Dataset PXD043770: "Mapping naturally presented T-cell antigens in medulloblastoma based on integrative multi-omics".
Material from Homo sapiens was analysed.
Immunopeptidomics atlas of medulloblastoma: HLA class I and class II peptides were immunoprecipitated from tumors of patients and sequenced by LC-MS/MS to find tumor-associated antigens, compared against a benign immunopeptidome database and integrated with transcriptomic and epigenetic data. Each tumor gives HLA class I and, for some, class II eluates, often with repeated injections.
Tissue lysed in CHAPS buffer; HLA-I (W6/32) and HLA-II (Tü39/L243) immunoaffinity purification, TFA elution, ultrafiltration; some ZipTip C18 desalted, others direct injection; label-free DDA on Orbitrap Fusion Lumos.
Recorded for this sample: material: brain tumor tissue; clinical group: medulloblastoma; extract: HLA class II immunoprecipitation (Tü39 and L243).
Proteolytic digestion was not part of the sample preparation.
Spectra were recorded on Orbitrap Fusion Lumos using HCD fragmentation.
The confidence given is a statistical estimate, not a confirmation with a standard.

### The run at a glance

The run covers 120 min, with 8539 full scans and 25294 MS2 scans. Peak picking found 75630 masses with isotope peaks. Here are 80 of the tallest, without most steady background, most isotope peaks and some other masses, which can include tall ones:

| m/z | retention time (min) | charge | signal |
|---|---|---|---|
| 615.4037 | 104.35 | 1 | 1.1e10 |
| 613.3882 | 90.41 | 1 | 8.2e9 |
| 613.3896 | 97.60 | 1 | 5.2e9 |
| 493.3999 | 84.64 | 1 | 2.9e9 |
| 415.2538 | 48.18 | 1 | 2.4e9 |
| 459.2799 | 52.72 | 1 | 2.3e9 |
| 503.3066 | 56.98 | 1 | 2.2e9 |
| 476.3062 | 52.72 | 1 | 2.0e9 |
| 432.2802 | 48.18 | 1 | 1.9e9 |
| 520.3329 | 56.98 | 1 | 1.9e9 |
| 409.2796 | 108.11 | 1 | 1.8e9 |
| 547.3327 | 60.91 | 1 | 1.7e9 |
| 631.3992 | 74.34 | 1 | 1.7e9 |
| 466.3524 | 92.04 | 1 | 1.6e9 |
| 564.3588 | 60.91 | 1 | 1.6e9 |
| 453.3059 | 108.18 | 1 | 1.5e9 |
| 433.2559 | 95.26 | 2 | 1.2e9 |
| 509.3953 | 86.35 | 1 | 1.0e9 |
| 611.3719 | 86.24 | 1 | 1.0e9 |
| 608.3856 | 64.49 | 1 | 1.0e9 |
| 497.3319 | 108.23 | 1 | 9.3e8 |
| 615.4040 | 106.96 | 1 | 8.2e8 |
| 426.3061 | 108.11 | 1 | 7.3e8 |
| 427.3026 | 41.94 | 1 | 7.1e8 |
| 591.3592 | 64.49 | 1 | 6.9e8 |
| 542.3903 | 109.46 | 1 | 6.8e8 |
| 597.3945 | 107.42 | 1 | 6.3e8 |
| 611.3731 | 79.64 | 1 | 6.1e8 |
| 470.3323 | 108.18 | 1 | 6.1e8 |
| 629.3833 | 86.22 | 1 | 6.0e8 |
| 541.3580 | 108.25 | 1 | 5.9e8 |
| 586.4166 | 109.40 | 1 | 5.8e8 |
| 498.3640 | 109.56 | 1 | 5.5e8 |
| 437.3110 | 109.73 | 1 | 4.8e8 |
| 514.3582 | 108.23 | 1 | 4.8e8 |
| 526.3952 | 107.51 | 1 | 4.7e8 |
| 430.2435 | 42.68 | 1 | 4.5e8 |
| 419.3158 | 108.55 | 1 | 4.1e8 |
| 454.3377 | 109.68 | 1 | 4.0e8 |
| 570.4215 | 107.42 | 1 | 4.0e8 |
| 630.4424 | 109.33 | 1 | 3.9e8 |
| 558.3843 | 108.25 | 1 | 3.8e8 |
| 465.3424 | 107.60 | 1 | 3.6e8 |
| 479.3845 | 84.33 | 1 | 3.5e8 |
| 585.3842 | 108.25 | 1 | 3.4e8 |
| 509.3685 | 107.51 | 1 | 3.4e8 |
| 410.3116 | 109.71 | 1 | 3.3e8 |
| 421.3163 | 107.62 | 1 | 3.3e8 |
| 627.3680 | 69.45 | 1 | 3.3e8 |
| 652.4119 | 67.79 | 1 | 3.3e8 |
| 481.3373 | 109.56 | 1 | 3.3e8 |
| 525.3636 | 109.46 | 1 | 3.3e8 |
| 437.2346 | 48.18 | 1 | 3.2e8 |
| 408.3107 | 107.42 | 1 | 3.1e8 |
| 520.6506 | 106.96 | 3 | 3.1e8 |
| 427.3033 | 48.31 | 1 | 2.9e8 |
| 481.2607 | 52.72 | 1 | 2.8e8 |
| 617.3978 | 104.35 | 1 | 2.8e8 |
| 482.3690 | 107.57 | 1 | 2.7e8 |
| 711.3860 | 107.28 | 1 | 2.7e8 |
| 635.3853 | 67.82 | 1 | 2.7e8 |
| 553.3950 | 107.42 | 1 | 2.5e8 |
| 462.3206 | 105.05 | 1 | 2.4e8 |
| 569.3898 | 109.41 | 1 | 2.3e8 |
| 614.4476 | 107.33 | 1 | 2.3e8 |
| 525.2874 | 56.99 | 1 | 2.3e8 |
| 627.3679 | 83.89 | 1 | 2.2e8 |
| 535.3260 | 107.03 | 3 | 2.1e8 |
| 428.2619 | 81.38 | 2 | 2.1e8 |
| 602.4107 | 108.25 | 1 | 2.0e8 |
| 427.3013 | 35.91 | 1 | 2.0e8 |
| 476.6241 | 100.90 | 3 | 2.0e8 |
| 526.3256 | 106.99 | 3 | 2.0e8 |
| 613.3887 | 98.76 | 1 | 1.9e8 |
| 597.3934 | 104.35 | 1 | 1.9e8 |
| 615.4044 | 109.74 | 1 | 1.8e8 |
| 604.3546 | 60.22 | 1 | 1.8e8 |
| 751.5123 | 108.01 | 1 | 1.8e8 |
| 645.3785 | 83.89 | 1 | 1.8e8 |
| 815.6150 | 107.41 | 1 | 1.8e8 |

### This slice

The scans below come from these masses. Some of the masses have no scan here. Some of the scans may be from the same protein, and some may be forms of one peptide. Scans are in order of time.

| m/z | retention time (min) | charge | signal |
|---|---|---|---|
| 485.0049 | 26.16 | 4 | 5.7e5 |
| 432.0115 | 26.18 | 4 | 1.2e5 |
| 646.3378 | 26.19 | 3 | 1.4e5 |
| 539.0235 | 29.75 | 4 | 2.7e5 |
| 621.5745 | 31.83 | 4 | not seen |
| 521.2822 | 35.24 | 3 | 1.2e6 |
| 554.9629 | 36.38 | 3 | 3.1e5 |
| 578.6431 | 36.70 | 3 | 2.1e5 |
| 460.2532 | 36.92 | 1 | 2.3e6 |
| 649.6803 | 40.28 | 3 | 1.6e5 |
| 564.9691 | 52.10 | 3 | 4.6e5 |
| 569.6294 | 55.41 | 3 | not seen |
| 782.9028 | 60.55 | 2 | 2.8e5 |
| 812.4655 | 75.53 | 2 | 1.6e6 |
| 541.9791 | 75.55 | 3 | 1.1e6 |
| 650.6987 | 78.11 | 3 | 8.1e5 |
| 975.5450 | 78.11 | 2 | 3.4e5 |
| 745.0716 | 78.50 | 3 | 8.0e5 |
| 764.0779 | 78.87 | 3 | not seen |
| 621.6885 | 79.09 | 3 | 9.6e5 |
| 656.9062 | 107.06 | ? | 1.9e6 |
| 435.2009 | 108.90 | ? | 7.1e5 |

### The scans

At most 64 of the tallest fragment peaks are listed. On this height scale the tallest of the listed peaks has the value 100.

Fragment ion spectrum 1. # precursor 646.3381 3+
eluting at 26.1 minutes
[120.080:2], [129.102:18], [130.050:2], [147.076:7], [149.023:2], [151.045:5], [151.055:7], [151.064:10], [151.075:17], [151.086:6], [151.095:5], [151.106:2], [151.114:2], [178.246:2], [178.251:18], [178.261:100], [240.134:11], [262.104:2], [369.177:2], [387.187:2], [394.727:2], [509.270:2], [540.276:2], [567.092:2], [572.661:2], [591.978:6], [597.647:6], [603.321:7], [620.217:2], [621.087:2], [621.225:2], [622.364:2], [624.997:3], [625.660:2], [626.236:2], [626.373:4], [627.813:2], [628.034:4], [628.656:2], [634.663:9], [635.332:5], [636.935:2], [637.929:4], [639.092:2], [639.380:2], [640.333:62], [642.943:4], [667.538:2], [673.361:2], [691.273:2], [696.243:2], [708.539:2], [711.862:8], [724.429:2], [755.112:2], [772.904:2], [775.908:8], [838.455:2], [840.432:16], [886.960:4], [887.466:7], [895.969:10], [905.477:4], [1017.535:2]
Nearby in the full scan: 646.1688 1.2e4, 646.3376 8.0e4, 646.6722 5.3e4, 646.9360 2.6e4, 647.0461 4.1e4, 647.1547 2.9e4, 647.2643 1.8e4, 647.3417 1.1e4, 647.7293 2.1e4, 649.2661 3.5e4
Labelled peaks: 640.33 -> parent-H2O^3 | 840.43 -> y(13)^2 | 240.13 -> b(2)-H2O | 895.97 -> b(14)^2 | 775.91 -> y(12)^2 | 711.86 -> y(11)^2 | 147.08 -> y(1) | 603.32 -> y(14)^3 | 887.47 -> b(14)-H2O^2 isotope | 886.96 -> b(14)-H2O^2 | 1017.54 -> y(8) | 838.46 -> b(13)^2 | 369.18 -> b(3)-H2O | 509.27 -> y(8)^2 | 772.90 -> b(12)-H2O^2 | 387.19 -> b(3) | 262.10 -> y(2) | 130.05 -> y(1)-NH3
Candidate: EKEKYEITEQRKIDQ (confidence 90%)
Protein: Large ribosomal subunit protein eL6 (RPL6, Q02878)

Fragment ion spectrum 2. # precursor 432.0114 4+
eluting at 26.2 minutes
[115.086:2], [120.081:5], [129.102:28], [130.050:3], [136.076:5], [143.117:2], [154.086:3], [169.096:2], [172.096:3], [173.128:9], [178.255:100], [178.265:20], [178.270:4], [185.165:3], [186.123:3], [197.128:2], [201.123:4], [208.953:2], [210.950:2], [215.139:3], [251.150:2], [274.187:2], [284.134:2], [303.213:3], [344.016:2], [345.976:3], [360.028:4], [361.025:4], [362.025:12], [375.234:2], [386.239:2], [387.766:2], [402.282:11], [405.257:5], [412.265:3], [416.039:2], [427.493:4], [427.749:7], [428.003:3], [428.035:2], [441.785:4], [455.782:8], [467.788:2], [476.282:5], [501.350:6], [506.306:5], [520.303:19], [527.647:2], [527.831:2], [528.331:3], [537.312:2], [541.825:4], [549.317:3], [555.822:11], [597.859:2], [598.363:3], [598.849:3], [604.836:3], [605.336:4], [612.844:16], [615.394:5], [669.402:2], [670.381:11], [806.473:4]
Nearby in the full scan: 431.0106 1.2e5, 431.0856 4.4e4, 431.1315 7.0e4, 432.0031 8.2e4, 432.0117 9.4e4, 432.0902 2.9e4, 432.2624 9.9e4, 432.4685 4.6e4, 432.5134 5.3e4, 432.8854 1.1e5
Labelled peaks: 129.10 -> y(1)-H2O | 520.30 -> b(9)^2 | 612.84 -> b(11)^2 | 555.82 -> b(10)^2 | 402.28 -> y(3) | 455.78 -> b(8)^2 | 427.75 -> parent-NH3^4 | 501.35 -> y(4) | 405.26 -> b(7)^2 | 615.39 -> y(5) | 428.00 -> parent-NH3^4 isotope | 598.36 -> y(5)-NH3 | 303.21 -> y(2) | 143.12 -> a(2) | 669.40 -> y(6)-NH3
Candidate: AVRRVLNTEANVVRK (confidence 99%)
Protein: Sulfhydryl oxidase 1 (QSOX1, O00391)

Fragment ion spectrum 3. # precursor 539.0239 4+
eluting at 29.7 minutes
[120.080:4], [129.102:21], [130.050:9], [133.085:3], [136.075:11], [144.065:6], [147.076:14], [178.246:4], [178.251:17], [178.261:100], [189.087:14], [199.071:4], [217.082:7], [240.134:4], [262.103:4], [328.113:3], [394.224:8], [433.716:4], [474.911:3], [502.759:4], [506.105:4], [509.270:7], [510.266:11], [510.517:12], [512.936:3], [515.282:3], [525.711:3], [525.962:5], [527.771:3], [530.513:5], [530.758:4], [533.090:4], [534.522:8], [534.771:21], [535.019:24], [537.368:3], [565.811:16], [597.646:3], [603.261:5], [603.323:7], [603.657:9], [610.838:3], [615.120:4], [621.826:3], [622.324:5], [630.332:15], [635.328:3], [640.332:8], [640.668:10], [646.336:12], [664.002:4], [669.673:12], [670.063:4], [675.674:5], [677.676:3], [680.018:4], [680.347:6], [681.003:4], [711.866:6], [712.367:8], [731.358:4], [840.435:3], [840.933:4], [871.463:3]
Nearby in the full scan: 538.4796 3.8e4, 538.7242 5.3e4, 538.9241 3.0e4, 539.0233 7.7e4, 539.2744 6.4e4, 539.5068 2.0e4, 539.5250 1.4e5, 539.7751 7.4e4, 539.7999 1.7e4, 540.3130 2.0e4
Compared with scan 1, the neutral mass is about 216.07 Da heavier. Shared peaks include scan 1's y(1), y(2), y(8)^2, y(11)^2, y(13)^2 and y(14)^3. Shifted by that mass: that scan's b(3) to 603.26 (b(5) here).
Labelled peaks: 535.02 -> parent-NH3^4 isotope | 534.77 -> parent-NH3^4 | 565.81 -> y(9)^2 | 630.33 -> y(10)^2 | 189.09 -> a(2) | 147.08 -> y(1) | 646.34 -> y(15)^3 | 669.67 -> b(16)^3 | 510.52 -> y(16)^4 isotope | 136.08 -> imm(Y) | 510.27 -> y(16)^4 | 603.66 -> y(14)^3 isotope | 130.05 -> y(1)-NH3 | 394.22 -> y(6)^2 | 534.52 -> parent-H2O^4 | 712.37 -> y(11)^2 isotope | 603.32 -> y(14)^3 | 509.27 -> y(8)^2 | 217.08 -> b(2) | 711.87 -> y(11)^2 | 680.35 -> y(16)^3 isotope | 603.26 -> b(5) | 840.93 -> y(13)^2 isotope | 731.36 -> b(6) | 262.10 -> y(2) | 680.02 -> y(16)^3 | 199.07 -> b(2)-H2O | 840.44 -> y(13)^2 | 474.91 -> y(11)^3 | 515.28 -> internal EKEK | 328.11 -> b(3)-H2O
Candidate: DTEKEKYEITEQRKIDQ (confidence 99%)
Protein: Large ribosomal subunit protein eL6 (RPL6, Q02878)

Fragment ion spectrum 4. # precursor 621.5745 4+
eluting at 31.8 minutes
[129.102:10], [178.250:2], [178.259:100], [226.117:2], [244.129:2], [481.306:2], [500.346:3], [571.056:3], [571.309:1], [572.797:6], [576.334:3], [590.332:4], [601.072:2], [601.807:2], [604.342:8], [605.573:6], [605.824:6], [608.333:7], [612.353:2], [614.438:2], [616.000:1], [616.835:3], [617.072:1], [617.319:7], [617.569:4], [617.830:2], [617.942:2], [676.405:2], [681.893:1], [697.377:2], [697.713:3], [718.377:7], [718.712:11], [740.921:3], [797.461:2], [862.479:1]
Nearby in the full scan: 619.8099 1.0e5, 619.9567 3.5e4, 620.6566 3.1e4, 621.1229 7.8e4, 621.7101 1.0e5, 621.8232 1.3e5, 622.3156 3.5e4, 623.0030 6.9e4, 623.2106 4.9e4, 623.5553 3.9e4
Labelled peaks: 718.71 -> y(18)^3 isotope | 718.38 -> y(18)^3 | 617.32 -> parent-NH3^4 | 605.82 -> parent-CH4SO^4 isotope | 605.57 -> parent-CH4SO^4 | 617.57 -> parent-NH3^4 isotope | 740.92 -> y(12)^2 | 571.06 -> y(19)^4 | 797.46 -> y(13)^2 | 612.35 -> y(10)^2 | 481.31 -> y(8)^2 | 676.41 -> y(11)^2 | 617.07 -> parent-H2O^4 | 571.31 -> y(19)^4 isotope
Candidate: SDKPDM(+15.99)AEIEKFDKSKLKKTE (confidence 90%)
Protein: Thymosin beta-4 (TMSB4X, P62328)

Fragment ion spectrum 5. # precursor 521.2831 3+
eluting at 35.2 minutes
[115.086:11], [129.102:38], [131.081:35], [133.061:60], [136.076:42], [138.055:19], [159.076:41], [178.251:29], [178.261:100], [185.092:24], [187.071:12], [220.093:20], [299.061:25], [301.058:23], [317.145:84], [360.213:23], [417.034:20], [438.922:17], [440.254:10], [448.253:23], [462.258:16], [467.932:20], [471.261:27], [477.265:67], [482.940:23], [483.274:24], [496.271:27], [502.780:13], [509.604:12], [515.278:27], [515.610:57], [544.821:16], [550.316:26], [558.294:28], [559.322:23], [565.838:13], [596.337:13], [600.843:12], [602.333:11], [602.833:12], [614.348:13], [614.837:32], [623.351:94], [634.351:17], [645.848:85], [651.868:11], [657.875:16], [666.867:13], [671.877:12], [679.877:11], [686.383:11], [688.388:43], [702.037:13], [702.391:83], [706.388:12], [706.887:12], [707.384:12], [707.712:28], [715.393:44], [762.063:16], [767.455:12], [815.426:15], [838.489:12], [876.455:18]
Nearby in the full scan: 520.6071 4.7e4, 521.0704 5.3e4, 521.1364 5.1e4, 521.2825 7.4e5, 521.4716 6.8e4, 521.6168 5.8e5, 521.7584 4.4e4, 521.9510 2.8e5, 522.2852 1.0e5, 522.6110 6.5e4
Labelled peaks: 623.35 -> b(10)^2 | 317.15 -> y(4) | 133.06 -> y(2) | 515.61 -> parent-NH3^3 | 715.39 -> b(12)^2 | 688.39 -> y(12)^2 | 136.08 -> imm(Y) | 159.08 -> a(2) | 614.84 -> b(10)-NH3^2 | 515.28 -> parent-H2O^3 | 550.32 -> b(9)-H2O^2 | 483.27 -> y(13)^3 isotope | 185.09 -> internal PS | 482.94 -> y(13)^3 | 559.32 -> b(9)^2 | 220.09 -> y(3) | 876.46 -> b(7) | 815.43 -> y(8) | 502.78 -> b(8)^2 | 614.35 -> b(10)-H2O^2 | 671.88 -> b(11)^2 | 187.07 -> b(2) | 707.38 -> b(12)-H2O^2 2nd isotope | 706.89 -> b(12)-H2O^2 isotope | 706.39 -> b(12)-H2O^2 | 686.38 -> y(7) | 679.88 -> y(12)-NH3^2
Candidate: DAKRYIEKIQPSGG (confidence 99%)
Protein: Inter-alpha-trypsin inhibitor heavy chain H2 (ITIH2, P19823)

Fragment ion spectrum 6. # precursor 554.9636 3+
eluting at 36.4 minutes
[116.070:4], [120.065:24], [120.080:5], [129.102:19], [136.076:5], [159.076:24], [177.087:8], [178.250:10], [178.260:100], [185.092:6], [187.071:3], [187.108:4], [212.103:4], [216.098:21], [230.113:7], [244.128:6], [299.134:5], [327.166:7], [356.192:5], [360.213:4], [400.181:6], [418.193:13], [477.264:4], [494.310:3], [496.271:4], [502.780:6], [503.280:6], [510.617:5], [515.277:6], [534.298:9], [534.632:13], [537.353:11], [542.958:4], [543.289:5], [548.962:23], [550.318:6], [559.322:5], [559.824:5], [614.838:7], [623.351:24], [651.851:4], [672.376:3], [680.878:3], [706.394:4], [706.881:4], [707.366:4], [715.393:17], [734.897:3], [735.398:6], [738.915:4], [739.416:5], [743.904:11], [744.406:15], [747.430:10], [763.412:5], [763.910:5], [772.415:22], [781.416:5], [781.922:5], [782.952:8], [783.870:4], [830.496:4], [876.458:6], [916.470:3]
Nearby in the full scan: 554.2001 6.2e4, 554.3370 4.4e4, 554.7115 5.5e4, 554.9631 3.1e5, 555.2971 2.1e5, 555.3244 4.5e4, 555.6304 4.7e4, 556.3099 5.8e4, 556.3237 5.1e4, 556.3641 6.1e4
Against scan 5, this peptide measures about 101.04 Da heavier. The peaks in common include that scan's b(2), b(7), b(8)^2, b(9)^2, b(10)^2 and b(12)^2. Moved by the same mass, divided by the ion's charge: scan 5's y(4) to 418.19 (y(5) here), y(8) to 916.47 (y(9) here), y(12)^2 to 738.92 (y(13)^2 here).
Labelled peaks: 159.08 -> a(2) | 120.07 -> y(1) | 623.35 -> b(10)^2 | 548.96 -> parent-H2O^3 | 772.42 -> b(14)^2 | 216.10 -> y(3)-H2O | 715.39 -> b(12)^2 | 744.41 -> b(13)^2 isotope | 418.19 -> y(5) | 743.90 -> b(13)^2 | 177.09 -> y(2) | 614.84 -> b(10)-NH3^2 | 550.32 -> b(9)-H2O^2 | 735.40 -> b(13)-NH3^2 | 503.28 -> b(8)^2 isotope | 185.09 -> internal PS | 515.28 -> y(10)^2 | 502.78 -> b(8)^2 | 876.46 -> b(7) | 400.18 -> y(5)-H2O | 763.91 -> b(14)-H2O^2 isotope | 136.08 -> imm(Y) | 739.42 -> y(13)^2 isotope | 559.82 -> b(9)^2 isotope | 559.32 -> b(9)^2 | 299.13 -> internal PSGG | 763.41 -> b(14)-H2O^2 | 706.39 -> b(12)-H2O^2 | 738.92 -> y(13)^2 | 706.88 -> b(12)-NH3^2 | 187.07 -> b(2) | 916.47 -> y(9) | 734.90 -> b(13)-H2O^2
Candidate: DAKRYIEKIQPSGGT (confidence 99%)
Protein: Inter-alpha-trypsin inhibitor heavy chain H2 (ITIH2, P19823)

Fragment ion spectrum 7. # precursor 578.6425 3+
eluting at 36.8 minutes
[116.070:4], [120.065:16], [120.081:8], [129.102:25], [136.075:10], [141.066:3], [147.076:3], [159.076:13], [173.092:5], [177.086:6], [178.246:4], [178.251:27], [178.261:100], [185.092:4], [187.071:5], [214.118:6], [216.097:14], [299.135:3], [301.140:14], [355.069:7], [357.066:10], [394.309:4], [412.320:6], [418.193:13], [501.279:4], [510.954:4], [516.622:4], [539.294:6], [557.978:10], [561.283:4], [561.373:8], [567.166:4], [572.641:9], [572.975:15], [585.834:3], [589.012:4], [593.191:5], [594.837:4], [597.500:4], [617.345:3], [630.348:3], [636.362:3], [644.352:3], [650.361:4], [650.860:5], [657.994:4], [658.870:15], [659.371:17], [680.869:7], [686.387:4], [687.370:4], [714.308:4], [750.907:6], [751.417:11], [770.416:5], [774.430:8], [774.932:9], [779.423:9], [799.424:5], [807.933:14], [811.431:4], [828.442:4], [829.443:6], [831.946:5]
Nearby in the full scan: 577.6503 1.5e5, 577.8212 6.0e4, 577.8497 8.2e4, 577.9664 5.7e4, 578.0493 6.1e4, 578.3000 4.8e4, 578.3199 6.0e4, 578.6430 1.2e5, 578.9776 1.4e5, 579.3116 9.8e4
Compared with scan 6, the neutral mass is about 71.04 Da heavier. Recurring here: that scan's y(1), y(2) and y(5). Moved by the same mass, divided by the ion's charge: scan 6's b(9)^2 to 594.84 (b(10)^2 here), b(10)^2 to 658.87 (b(11)^2 here), b(12)^2 to 750.91 (b(13)^2 here), b(13)^2 to 779.42 (b(14)^2 here), b(14)^2 to 807.93 (b(15)^2 here).
Labelled peaks: 659.37 -> b(11)^2 isotope | 120.07 -> y(1) | 572.98 -> parent-NH3^3 | 658.87 -> b(11)^2 | 216.10 -> y(3)-H2O | 807.93 -> b(15)^2 | 418.19 -> y(5) | 159.08 -> a(2) | 136.08 -> imm(Y) | 779.42 -> b(14)^2 | 572.64 -> parent-H2O^3 | 774.93 -> y(14)^2 isotope | 774.43 -> y(14)^2 | 177.09 -> y(2) | 750.91 -> b(13)^2 | 187.07 -> b(2) | 650.86 -> b(11)-NH3^2 isotope | 799.42 -> b(15)-NH3^2 | 831.95 -> y(15)^2 | 516.62 -> y(14)^3 | 594.84 -> b(10)^2 | 650.36 -> b(11)-NH3^2 | 185.09 -> b(4)-NH3^2 | 585.83 -> b(10)-H2O^2 | 299.14 -> internal PSGG
Candidate: ADAKRYIEKIQPSGGT (confidence 90%)
Protein: Inter-alpha-trypsin inhibitor heavy chain H2 (ITIH2, P19823)

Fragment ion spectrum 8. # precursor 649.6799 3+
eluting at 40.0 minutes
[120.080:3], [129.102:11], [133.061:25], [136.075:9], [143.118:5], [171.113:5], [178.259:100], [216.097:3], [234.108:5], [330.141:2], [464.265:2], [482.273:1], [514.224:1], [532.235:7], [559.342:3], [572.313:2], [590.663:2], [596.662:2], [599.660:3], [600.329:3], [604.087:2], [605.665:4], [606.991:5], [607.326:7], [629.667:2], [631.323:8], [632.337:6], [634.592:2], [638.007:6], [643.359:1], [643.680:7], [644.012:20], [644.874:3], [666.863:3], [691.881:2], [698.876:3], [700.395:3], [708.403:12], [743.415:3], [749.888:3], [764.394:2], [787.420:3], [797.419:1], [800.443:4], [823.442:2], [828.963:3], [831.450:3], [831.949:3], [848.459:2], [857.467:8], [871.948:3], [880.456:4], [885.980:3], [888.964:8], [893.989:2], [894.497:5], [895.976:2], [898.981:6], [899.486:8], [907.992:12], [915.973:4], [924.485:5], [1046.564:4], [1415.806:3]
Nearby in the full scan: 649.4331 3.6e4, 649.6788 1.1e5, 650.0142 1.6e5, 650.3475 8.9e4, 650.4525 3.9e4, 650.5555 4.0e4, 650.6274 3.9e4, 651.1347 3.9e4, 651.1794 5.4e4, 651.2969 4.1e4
Labelled peaks: 133.06 -> y(1) | 644.01 -> parent-NH3^3 | 907.99 -> b(17)^2 | 708.40 -> b(12)^2 | 136.08 -> imm(Y) | 899.49 -> b(17)-NH3^2 | 857.47 -> b(16)^2 | 888.96 -> y(16)^2 | 643.68 -> parent-H2O^3 | 532.24 -> y(6) | 898.98 -> b(17)-H2O^2 | 143.12 -> a(2) | 924.49 -> y(17)^2 | 171.11 -> b(2) | 234.11 -> y(2) | 880.46 -> y(16)-NH3^2 | 800.44 -> b(14)^2 | 915.97 -> y(17)-NH3^2 | 1046.56 -> b(9) | 828.96 -> b(15)^2 | 1415.81 -> b(12) | 831.95 -> y(15)^2 isotope | 216.10 -> y(2)-H2O | 831.45 -> y(15)^2 | 848.46 -> b(16)-H2O^2 | 330.14 -> y(4)-H2O | 514.22 -> y(6)-H2O
Candidate: VADAKRYIEKIQPSGGTN (confidence 99%)
Protein: Inter-alpha-trypsin inhibitor heavy chain H2 (ITIH2, P19823)

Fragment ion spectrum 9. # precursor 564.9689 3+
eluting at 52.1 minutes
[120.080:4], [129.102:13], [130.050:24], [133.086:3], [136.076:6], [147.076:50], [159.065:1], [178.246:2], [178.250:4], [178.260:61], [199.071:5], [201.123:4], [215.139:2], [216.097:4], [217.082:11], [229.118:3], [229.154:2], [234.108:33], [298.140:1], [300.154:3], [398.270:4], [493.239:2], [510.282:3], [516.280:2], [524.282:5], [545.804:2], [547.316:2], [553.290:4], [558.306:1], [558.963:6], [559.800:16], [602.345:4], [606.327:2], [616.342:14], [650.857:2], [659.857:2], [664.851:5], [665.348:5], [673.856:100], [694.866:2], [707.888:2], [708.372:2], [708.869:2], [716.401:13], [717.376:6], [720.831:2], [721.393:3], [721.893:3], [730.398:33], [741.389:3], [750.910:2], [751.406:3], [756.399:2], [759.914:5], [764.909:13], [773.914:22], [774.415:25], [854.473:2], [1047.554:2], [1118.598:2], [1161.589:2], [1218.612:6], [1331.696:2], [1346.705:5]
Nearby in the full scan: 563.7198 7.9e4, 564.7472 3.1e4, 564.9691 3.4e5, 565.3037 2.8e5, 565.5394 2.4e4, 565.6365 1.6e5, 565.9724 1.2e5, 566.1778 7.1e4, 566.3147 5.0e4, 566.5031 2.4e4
Labelled peaks: 673.86 -> b(13)^2 | 147.08 -> y(1) | 234.11 -> y(2) | 730.40 -> b(14)^2 | 774.42 -> b(15)^2 isotope | 130.05 -> y(1)-NH3 | 773.91 -> b(15)^2 | 559.80 -> b(11)^2 | 616.34 -> b(12)^2 | 764.91 -> b(15)-H2O^2 | 217.08 -> y(2)-NH3 | 558.96 -> parent-H2O^3 | 136.08 -> imm(Y) | 524.28 -> b(10)^2 | 665.35 -> b(13)-NH3^2 | 1346.71 -> b(13) | 664.85 -> b(13)-H2O^2 | 216.10 -> y(2)-H2O | 201.12 -> internal LS | 721.89 -> b(14)-H2O^2 isotope | 721.39 -> b(14)-H2O^2 | 229.12 -> internal EV | 300.15 -> internal EVA | 1118.60 -> b(11) | 1047.55 -> b(10) | 606.33 -> b(6) | 493.24 -> b(5)
Candidate: KGGSYLGREVALDLSQ (confidence 99%)
Protein: Sulfhydryl oxidase 1 (QSOX1, O00391)

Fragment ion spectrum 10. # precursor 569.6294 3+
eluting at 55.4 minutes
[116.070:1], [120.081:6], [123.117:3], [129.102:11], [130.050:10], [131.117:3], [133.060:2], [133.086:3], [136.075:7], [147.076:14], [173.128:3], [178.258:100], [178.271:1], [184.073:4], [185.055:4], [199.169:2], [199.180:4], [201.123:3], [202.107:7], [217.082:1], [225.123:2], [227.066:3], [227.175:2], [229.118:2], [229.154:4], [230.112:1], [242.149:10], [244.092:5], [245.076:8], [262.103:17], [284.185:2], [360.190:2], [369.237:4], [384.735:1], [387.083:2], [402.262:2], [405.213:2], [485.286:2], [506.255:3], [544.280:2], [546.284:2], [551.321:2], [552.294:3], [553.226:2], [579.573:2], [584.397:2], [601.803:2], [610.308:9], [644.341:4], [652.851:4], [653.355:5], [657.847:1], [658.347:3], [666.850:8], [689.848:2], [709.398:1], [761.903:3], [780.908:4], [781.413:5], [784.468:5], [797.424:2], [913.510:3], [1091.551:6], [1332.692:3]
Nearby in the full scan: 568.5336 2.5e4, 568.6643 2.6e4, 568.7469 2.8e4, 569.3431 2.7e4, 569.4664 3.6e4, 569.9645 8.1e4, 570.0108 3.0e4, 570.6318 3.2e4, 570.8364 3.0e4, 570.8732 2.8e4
Labelled peaks: 262.10 -> y(2) | 147.08 -> y(1) | 242.15 -> b(2) | 130.05 -> y(1)-NH3 | 610.31 -> b(10)^2 | 245.08 -> y(2)-NH3 | 666.85 -> b(11)^2 | 136.08 -> imm(Y) | 120.08 -> imm(F) | 781.41 -> b(13)^2 isotope | 244.09 -> y(2)-H2O | 780.91 -> b(13)^2 | 1332.69 -> b(11) | 225.12 -> b(2)-NH3 | 405.21 -> b(3) | 544.28 -> b(9)-NH3^2 | 657.85 -> b(11)-H2O^2
Candidate: IQYFHKTVSDLIDQ (confidence 90%)
Protein: Eukaryotic translation initiation factor 3 subunit L (EIF3L, Q9Y262)

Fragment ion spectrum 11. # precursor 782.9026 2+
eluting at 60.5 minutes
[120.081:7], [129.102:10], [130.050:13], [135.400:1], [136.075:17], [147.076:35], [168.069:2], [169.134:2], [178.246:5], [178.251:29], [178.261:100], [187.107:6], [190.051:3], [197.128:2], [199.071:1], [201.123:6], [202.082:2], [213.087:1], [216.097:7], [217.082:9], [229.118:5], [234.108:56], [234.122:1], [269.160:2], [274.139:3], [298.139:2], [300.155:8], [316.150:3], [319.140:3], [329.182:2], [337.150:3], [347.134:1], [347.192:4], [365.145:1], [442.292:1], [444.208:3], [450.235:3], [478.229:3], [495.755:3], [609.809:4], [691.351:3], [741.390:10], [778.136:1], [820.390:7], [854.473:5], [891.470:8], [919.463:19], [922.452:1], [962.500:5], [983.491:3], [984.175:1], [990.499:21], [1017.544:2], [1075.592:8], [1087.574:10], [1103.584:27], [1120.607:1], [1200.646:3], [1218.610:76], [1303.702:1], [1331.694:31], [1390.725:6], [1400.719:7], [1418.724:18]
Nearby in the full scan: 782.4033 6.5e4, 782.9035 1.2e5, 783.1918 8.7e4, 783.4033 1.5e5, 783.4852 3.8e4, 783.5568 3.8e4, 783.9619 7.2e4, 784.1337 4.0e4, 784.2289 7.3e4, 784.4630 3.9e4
Against scan 9, this peptide measures about 128.09 Da lighter. Shared peaks include scan 9's y(1) and y(2). Shifted by that mass, divided by the ion's charge: that scan's b(5) to 365.15 (b(4) here), b(6) to 478.23 (b(5) here), b(10) to 919.46 (b(9) here), b(11) to 990.50 (b(10) here), b(11)^2 to 495.76 (b(10)^2 here).
Labelled peaks: 1218.61 -> b(12) | 234.11 -> y(2) | 147.08 -> y(1) | 1331.69 -> b(13) | 1103.58 -> b(11) | 990.50 -> b(10) | 919.46 -> b(9) | 1418.72 -> b(14) | 136.08 -> imm(Y) | 130.05 -> y(1)-NH3 | 1087.57 -> y(10) | 217.08 -> y(2)-NH3 | 300.16 -> internal EVA | 891.47 -> a(9) | 1075.59 -> a(11) | 1400.72 -> b(14)-H2O | 820.39 -> b(8) | 216.10 -> y(2)-H2O | 1390.73 -> a(14) | 201.12 -> internal LS | 229.12 -> internal EV | 962.50 -> a(10) | 609.81 -> b(12)^2 | 347.19 -> y(3) | 1200.65 -> y(11) | 444.21 -> y(4)-H2O | 337.15 -> a(4) | 316.15 -> internal DLS | 450.24 -> a(5) | 691.35 -> b(7) | 495.76 -> b(10)^2 | 478.23 -> b(5) | 202.08 -> b(3) | 329.18 -> y(3)-H2O | 298.14 -> internal DLS-H2O | 365.15 -> b(4) | 1303.70 -> a(13) | 347.13 -> b(4)-H2O
Candidate: GGSYLGREVALDLSQ (confidence 99%)
Protein: Sulfhydryl oxidase 1 (QSOX1, O00391)

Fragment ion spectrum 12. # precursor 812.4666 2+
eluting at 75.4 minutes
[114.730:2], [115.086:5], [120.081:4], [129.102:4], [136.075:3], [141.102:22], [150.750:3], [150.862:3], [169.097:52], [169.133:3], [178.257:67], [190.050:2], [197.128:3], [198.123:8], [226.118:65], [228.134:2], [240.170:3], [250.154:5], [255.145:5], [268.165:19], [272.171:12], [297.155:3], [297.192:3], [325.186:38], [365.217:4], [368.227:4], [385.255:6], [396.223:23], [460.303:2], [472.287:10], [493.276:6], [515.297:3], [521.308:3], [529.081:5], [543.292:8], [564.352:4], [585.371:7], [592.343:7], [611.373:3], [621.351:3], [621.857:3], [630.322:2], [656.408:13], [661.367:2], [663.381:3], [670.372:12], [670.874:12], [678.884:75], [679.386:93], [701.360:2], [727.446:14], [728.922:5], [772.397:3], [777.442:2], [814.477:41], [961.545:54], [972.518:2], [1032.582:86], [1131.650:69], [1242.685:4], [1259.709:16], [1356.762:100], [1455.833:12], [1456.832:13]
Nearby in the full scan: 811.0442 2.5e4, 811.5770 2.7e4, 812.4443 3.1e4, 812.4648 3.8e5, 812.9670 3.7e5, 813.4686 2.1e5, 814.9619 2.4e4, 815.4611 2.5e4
Labelled peaks: 1356.76 -> y(13) | 679.39 -> y(13)^2 isotope | 1032.58 -> y(10) | 678.88 -> y(13)^2 | 1131.65 -> y(11) | 226.12 -> internal PQ | 961.55 -> y(9) | 169.10 -> b(2) | 814.48 -> y(8) | 325.19 -> internal VPQ | 396.22 -> internal PQVA | 141.10 -> a(2) | 268.17 -> b(3) | 1259.71 -> y(12) | 727.45 -> y(7) | 1456.83 -> y(14) isotope | 656.41 -> y(6) | 272.17 -> y(2) | 670.87 -> y(13)-NH3^2 isotope | 1455.83 -> y(14) | 670.37 -> y(13)-NH3^2 | 472.29 -> y(4) | 198.12 -> internal PQ-CO | 543.29 -> internal PQVAF | 585.37 -> y(5) | 592.34 -> b(6) | 385.26 -> y(3) | 493.28 -> b(5) | 250.15 -> b(3)-H2O | 255.15 -> y(2)-NH3 | 120.08 -> imm(F) | 1242.69 -> y(12)-NH3 | 368.23 -> y(3)-NH3 | 564.35 -> a(6) | 365.22 -> b(4) | 197.13 -> internal PV | 169.13 -> internal PV-CO | 621.86 -> y(12)-H2O^2 isotope | 621.35 -> y(12)-H2O^2 | 240.17 -> a(3) | 663.38 -> b(7) | 521.31 -> internal PVPQV | 228.13 -> internal QV | 630.32 -> internal PQVAFS
Candidate: APVPQVAFSAALSLPR (confidence 99%)
Protein: EMILIN-1 (EMILIN1, Q9Y6C2)

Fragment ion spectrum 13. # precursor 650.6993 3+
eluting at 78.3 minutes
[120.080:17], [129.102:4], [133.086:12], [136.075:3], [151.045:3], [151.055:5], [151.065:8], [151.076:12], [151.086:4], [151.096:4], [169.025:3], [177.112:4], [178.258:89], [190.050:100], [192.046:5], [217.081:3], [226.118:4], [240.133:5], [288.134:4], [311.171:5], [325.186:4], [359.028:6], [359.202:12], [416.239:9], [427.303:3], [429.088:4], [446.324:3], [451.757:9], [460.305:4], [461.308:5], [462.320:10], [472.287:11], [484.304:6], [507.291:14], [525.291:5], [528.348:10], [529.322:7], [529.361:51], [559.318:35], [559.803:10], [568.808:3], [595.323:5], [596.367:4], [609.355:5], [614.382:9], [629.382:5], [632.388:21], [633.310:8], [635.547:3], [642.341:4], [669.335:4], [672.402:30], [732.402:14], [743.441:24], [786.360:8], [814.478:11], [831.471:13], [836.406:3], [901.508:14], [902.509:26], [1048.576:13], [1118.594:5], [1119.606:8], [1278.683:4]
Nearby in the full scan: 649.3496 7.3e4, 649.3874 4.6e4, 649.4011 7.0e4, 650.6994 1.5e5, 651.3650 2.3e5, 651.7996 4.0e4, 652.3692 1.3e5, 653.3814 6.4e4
Labelled peaks: 559.32 -> y(5) | 672.40 -> y(6) | 902.51 -> b(10) | 743.44 -> y(7) | 120.08 -> imm(F) | 732.40 -> b(8) | 901.51 -> y(9) | 507.29 -> b(6) | 831.47 -> b(9) | 1048.58 -> y(10) | 359.20 -> y(3) | 814.48 -> y(8) | 472.29 -> y(4) | 1119.61 -> y(11) | 311.17 -> b(4) | 1118.59 -> b(12)-H2O | 240.13 -> b(3) | 325.19 -> internal VPQ | 151.09 -> b(2)-H2O | 1278.68 -> b(14)
Candidate: APAAPVPQVAFSAALSLPRS (confidence 99%)
Protein: EMILIN-1 (EMILIN1, Q9Y6C2)

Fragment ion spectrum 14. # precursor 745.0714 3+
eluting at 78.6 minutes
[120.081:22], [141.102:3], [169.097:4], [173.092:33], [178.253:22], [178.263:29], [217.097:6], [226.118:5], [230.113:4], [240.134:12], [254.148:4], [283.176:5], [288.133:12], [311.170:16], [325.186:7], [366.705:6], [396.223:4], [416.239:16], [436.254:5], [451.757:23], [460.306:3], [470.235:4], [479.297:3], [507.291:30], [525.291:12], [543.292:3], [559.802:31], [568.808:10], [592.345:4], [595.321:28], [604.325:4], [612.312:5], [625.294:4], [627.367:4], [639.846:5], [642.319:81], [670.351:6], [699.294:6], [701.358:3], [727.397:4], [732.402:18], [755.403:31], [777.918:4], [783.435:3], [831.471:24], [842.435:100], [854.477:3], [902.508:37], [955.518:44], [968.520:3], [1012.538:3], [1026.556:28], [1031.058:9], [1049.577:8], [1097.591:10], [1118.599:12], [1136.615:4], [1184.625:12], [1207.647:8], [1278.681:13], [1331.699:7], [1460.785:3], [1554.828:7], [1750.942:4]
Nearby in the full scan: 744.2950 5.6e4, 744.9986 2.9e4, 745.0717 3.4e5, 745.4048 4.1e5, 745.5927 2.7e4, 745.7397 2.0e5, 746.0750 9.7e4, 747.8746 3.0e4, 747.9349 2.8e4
Against scan 13, this peptide measures about 283.12 Da heavier. The peaks in common include that scan's b(3), b(4), b(6), b(8), b(9), b(10) and b(14). Shifted by that mass: that scan's y(3) to 642.32 (y(6) here), y(4) to 755.40 (y(7) here), y(5) to 842.44 (y(8) here), y(6) to 955.52 (y(9) here), y(7) to 1026.56 (y(10) here).
Labelled peaks: 842.44 -> y(8) | 642.32 -> y(6) | 955.52 -> y(9) | 902.51 -> b(10) | 173.09 -> y(2) | 755.40 -> y(7) | 507.29 -> b(6) | 1026.56 -> y(10) | 831.47 -> b(9) | 120.08 -> imm(F) | 732.40 -> b(8) | 311.17 -> b(4) | 1278.68 -> b(14) | 240.13 -> b(3) | 1118.60 -> b(12)-H2O | 1184.63 -> y(12) | 1097.59 -> y(11) | 1031.06 -> b(21)^2 | 1049.58 -> b(11) | 1207.65 -> b(13) | 325.19 -> internal VPQ | 1331.70 -> y(13) | 283.18 -> a(4) | 436.25 -> internal PAAPV | 226.12 -> internal PQ | 470.24 -> internal PRSE | 230.11 -> internal SAA | 396.22 -> internal PQVA | 1136.62 -> b(12) | 169.10 -> b(2) | 592.35 -> internal PVPQVA | 625.29 -> y(6)-NH3 | 1460.79 -> b(16)-H2O | 479.30 -> a(6) | 543.29 -> internal PQVAF | 141.10 -> a(2)
Candidate: APAAPVPQVAFSAALSLPRSEPG (confidence 85%); PAAAPVPQVAFSAALSLPRSEPG (confidence 15%)
Protein: EMILIN-1 (EMILIN1, Q9Y6C2)

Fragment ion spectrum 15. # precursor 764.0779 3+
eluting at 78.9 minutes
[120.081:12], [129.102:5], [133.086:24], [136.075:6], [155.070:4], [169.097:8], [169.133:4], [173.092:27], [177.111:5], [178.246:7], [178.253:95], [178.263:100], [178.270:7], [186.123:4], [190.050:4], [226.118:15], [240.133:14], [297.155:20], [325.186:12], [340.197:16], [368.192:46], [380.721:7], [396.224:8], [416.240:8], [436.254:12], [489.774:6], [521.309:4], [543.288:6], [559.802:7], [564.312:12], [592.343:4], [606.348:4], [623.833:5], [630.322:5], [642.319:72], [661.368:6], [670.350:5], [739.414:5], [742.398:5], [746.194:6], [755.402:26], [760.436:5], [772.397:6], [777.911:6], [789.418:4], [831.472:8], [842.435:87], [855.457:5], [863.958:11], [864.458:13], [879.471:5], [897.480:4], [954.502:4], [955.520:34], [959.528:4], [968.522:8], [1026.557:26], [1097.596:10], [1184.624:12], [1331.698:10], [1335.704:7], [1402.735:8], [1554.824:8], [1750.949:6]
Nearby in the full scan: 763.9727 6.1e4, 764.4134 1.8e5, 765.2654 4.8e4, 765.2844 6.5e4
Relative to scan 14, the neutral mass is about 57.02 Da heavier. The peaks in common include scan 14's y(6), y(7), y(8), y(9), y(10), y(11), y(12) and y(13). Moved by the same mass: scan 14's b(2) to 226.12 (b(3) here), b(3) to 297.16 (b(4) here), b(4) to 368.19 (b(5) here), b(6) to 564.31 (b(7) here), b(8) to 789.42 (b(9) here).
Labelled peaks: 842.44 -> y(8) | 642.32 -> y(6) | 368.19 -> b(5) | 955.52 -> y(9) | 173.09 -> y(2) | 755.40 -> y(7) | 1026.56 -> y(10) | 297.16 -> b(4) | 340.20 -> a(5) | 226.12 -> b(3) | 240.13 -> internal APA | 864.46 -> y(17)^2 isotope | 436.25 -> internal PAAPV | 564.31 -> b(7) | 1184.62 -> y(12) | 325.19 -> internal VPQ | 120.08 -> imm(F) | 863.96 -> y(17)^2 | 1331.70 -> y(13) | 1097.60 -> y(11) | 1402.74 -> y(14) | 169.10 -> internal AP | 396.22 -> internal PQVA | 1335.70 -> b(15) | 772.40 -> b(9)-NH3 | 661.37 -> b(8) | 543.29 -> internal PQVAF | 742.40 -> y(15)-H2O^2 | 630.32 -> internal PQVAFS | 592.34 -> internal PVPQVA | 959.53 -> b(11) | 789.42 -> b(9) | 521.31 -> internal PVPQV
Candidate: GAPAAPVPQVAFSAALSLPRSEPG (confidence 99%)
Protein: EMILIN-1 (EMILIN1, Q9Y6C2)

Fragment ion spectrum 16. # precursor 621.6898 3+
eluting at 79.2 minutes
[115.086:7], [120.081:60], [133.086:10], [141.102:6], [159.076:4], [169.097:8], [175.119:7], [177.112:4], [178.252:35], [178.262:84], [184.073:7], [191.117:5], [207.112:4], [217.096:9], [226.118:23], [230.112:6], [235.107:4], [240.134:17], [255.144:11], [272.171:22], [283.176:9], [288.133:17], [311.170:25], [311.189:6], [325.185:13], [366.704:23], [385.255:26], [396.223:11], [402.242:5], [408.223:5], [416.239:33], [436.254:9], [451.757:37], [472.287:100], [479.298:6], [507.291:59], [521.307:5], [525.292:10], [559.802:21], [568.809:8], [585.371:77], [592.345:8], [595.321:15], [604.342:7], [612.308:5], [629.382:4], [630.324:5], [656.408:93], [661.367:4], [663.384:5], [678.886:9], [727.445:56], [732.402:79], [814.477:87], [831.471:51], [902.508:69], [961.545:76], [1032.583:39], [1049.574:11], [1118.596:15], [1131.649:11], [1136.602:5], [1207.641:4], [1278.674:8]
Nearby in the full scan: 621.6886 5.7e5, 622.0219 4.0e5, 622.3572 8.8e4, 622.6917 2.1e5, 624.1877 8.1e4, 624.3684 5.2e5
Relative to scan 13, this peptide measures about 87.03 Da lighter. The peaks in common include scan 13's b(3), b(4), b(6), b(8), b(9), b(10) and b(14). Shifted by that mass: that scan's y(3) to 272.17 (y(2) here), y(4) to 385.26 (y(3) here), y(5) to 472.29 (y(4) here), y(6) to 585.37 (y(5) here), y(7) to 656.41 (y(6) here).
Labelled peaks: 472.29 -> y(4) | 656.41 -> y(6) | 814.48 -> y(8) | 732.40 -> b(8) | 585.37 -> y(5) | 961.55 -> y(9) | 902.51 -> b(10) | 120.08 -> imm(F) | 507.29 -> b(6) | 727.45 -> y(7) | 831.47 -> b(9) | 1032.58 -> y(10) | 385.26 -> y(3) | 311.17 -> b(4) | 226.12 -> internal PQ | 272.17 -> y(2) | 240.13 -> b(3) | 1118.60 -> b(12)-H2O | 325.19 -> internal VPQ | 1131.65 -> y(11) | 255.14 -> y(2)-NH3 | 396.22 -> internal PQVA | 1049.57 -> b(11) | 283.18 -> a(4) | 678.89 -> y(13)^2 | 217.10 -> internal FS-H2O | 436.25 -> internal PAAPV | 592.35 -> internal PVPQVA | 169.10 -> b(2) | 1278.67 -> b(14) | 175.12 -> y(1) | 604.34 -> b(7) | 230.11 -> internal SAA | 479.30 -> a(6) | 141.10 -> a(2) | 521.31 -> internal PVPQV | 408.22 -> b(5) | 630.32 -> internal PQVAFS | 1136.60 -> b(12) | 235.11 -> internal FS | 159.08 -> internal SA | 207.11 -> internal FS-CO | 1207.64 -> b(13)
Candidate: APAAPVPQVAFSAALSLPR (confidence 80%); PAAAPVPQVAFSAALSLPR (confidence 20%)
Protein: EMILIN-1 (EMILIN1, Q9Y6C2), if the peptide is right

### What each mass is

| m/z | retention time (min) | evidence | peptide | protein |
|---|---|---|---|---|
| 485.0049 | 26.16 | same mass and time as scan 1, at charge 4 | EKEKYEITEQRKIDQ | RPL6 |
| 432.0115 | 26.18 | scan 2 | AVRRVLNTEANVVRK | QSOX1 |
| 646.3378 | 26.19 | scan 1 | EKEKYEITEQRKIDQ | RPL6 |
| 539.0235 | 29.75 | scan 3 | DTEKEKYEITEQRKIDQ | RPL6 |
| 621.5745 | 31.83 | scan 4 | SDKPDM(+15.99)AEIEKFDKSKLKKTE | TMSB4X |
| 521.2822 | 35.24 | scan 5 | DAKRYIEKIQPSGG | ITIH2 |
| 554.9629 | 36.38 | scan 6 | DAKRYIEKIQPSGGT | ITIH2 |
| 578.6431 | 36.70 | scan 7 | ADAKRYIEKIQPSGGT | ITIH2 |
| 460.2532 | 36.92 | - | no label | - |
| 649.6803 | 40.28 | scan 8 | VADAKRYIEKIQPSGGTN | ITIH2 |
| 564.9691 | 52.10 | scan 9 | KGGSYLGREVALDLSQ | QSOX1 |
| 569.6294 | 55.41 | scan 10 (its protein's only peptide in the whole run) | IQYFHKTVSDLIDQ | EIF3L (rests on one peptide) |
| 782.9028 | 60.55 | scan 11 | GGSYLGREVALDLSQ | QSOX1 |
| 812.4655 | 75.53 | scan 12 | APVPQVAFSAALSLPR | EMILIN1 |
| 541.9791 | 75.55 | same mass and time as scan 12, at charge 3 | APVPQVAFSAALSLPR | EMILIN1 |
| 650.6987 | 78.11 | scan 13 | APAAPVPQVAFSAALSLPRS | EMILIN1 |
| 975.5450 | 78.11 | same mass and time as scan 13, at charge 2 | APAAPVPQVAFSAALSLPRS | EMILIN1 |
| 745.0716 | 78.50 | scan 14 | APAAPVPQVAFSAALSLPRSEPG | EMILIN1 |
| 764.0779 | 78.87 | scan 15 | GAPAAPVPQVAFSAALSLPRSEPG | EMILIN1 |
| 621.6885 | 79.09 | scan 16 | APAAPVPQVAFSAALSLPR (uncertain) | EMILIN1, if the peptide is right |
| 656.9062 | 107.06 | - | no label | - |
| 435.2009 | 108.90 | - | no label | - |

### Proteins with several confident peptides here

- Scans 1 and 3: 2 peptides of Large ribosomal subunit protein eL6 (RPL6, Q02878). These scans cover residues 234-250 of its 288 residues.
- Scans 2, 9 and 11: 3 peptides of Sulfhydryl oxidase 1 (QSOX1, O00391). These scans cover residues 194-209 and 214-228 of its 747 residues.
- Scans 5, 6, 7 and 8: 4 peptides of Inter-alpha-trypsin inhibitor heavy chain H2 (ITIH2, P19823). These scans cover residues 370-387 of its 946 residues.
- Scans 12, 13, 14 and 15: 4 peptides of EMILIN-1 (EMILIN1, Q9Y6C2). These scans cover residues 862-885 of its 1016 residues. Scan 16 may belong here too.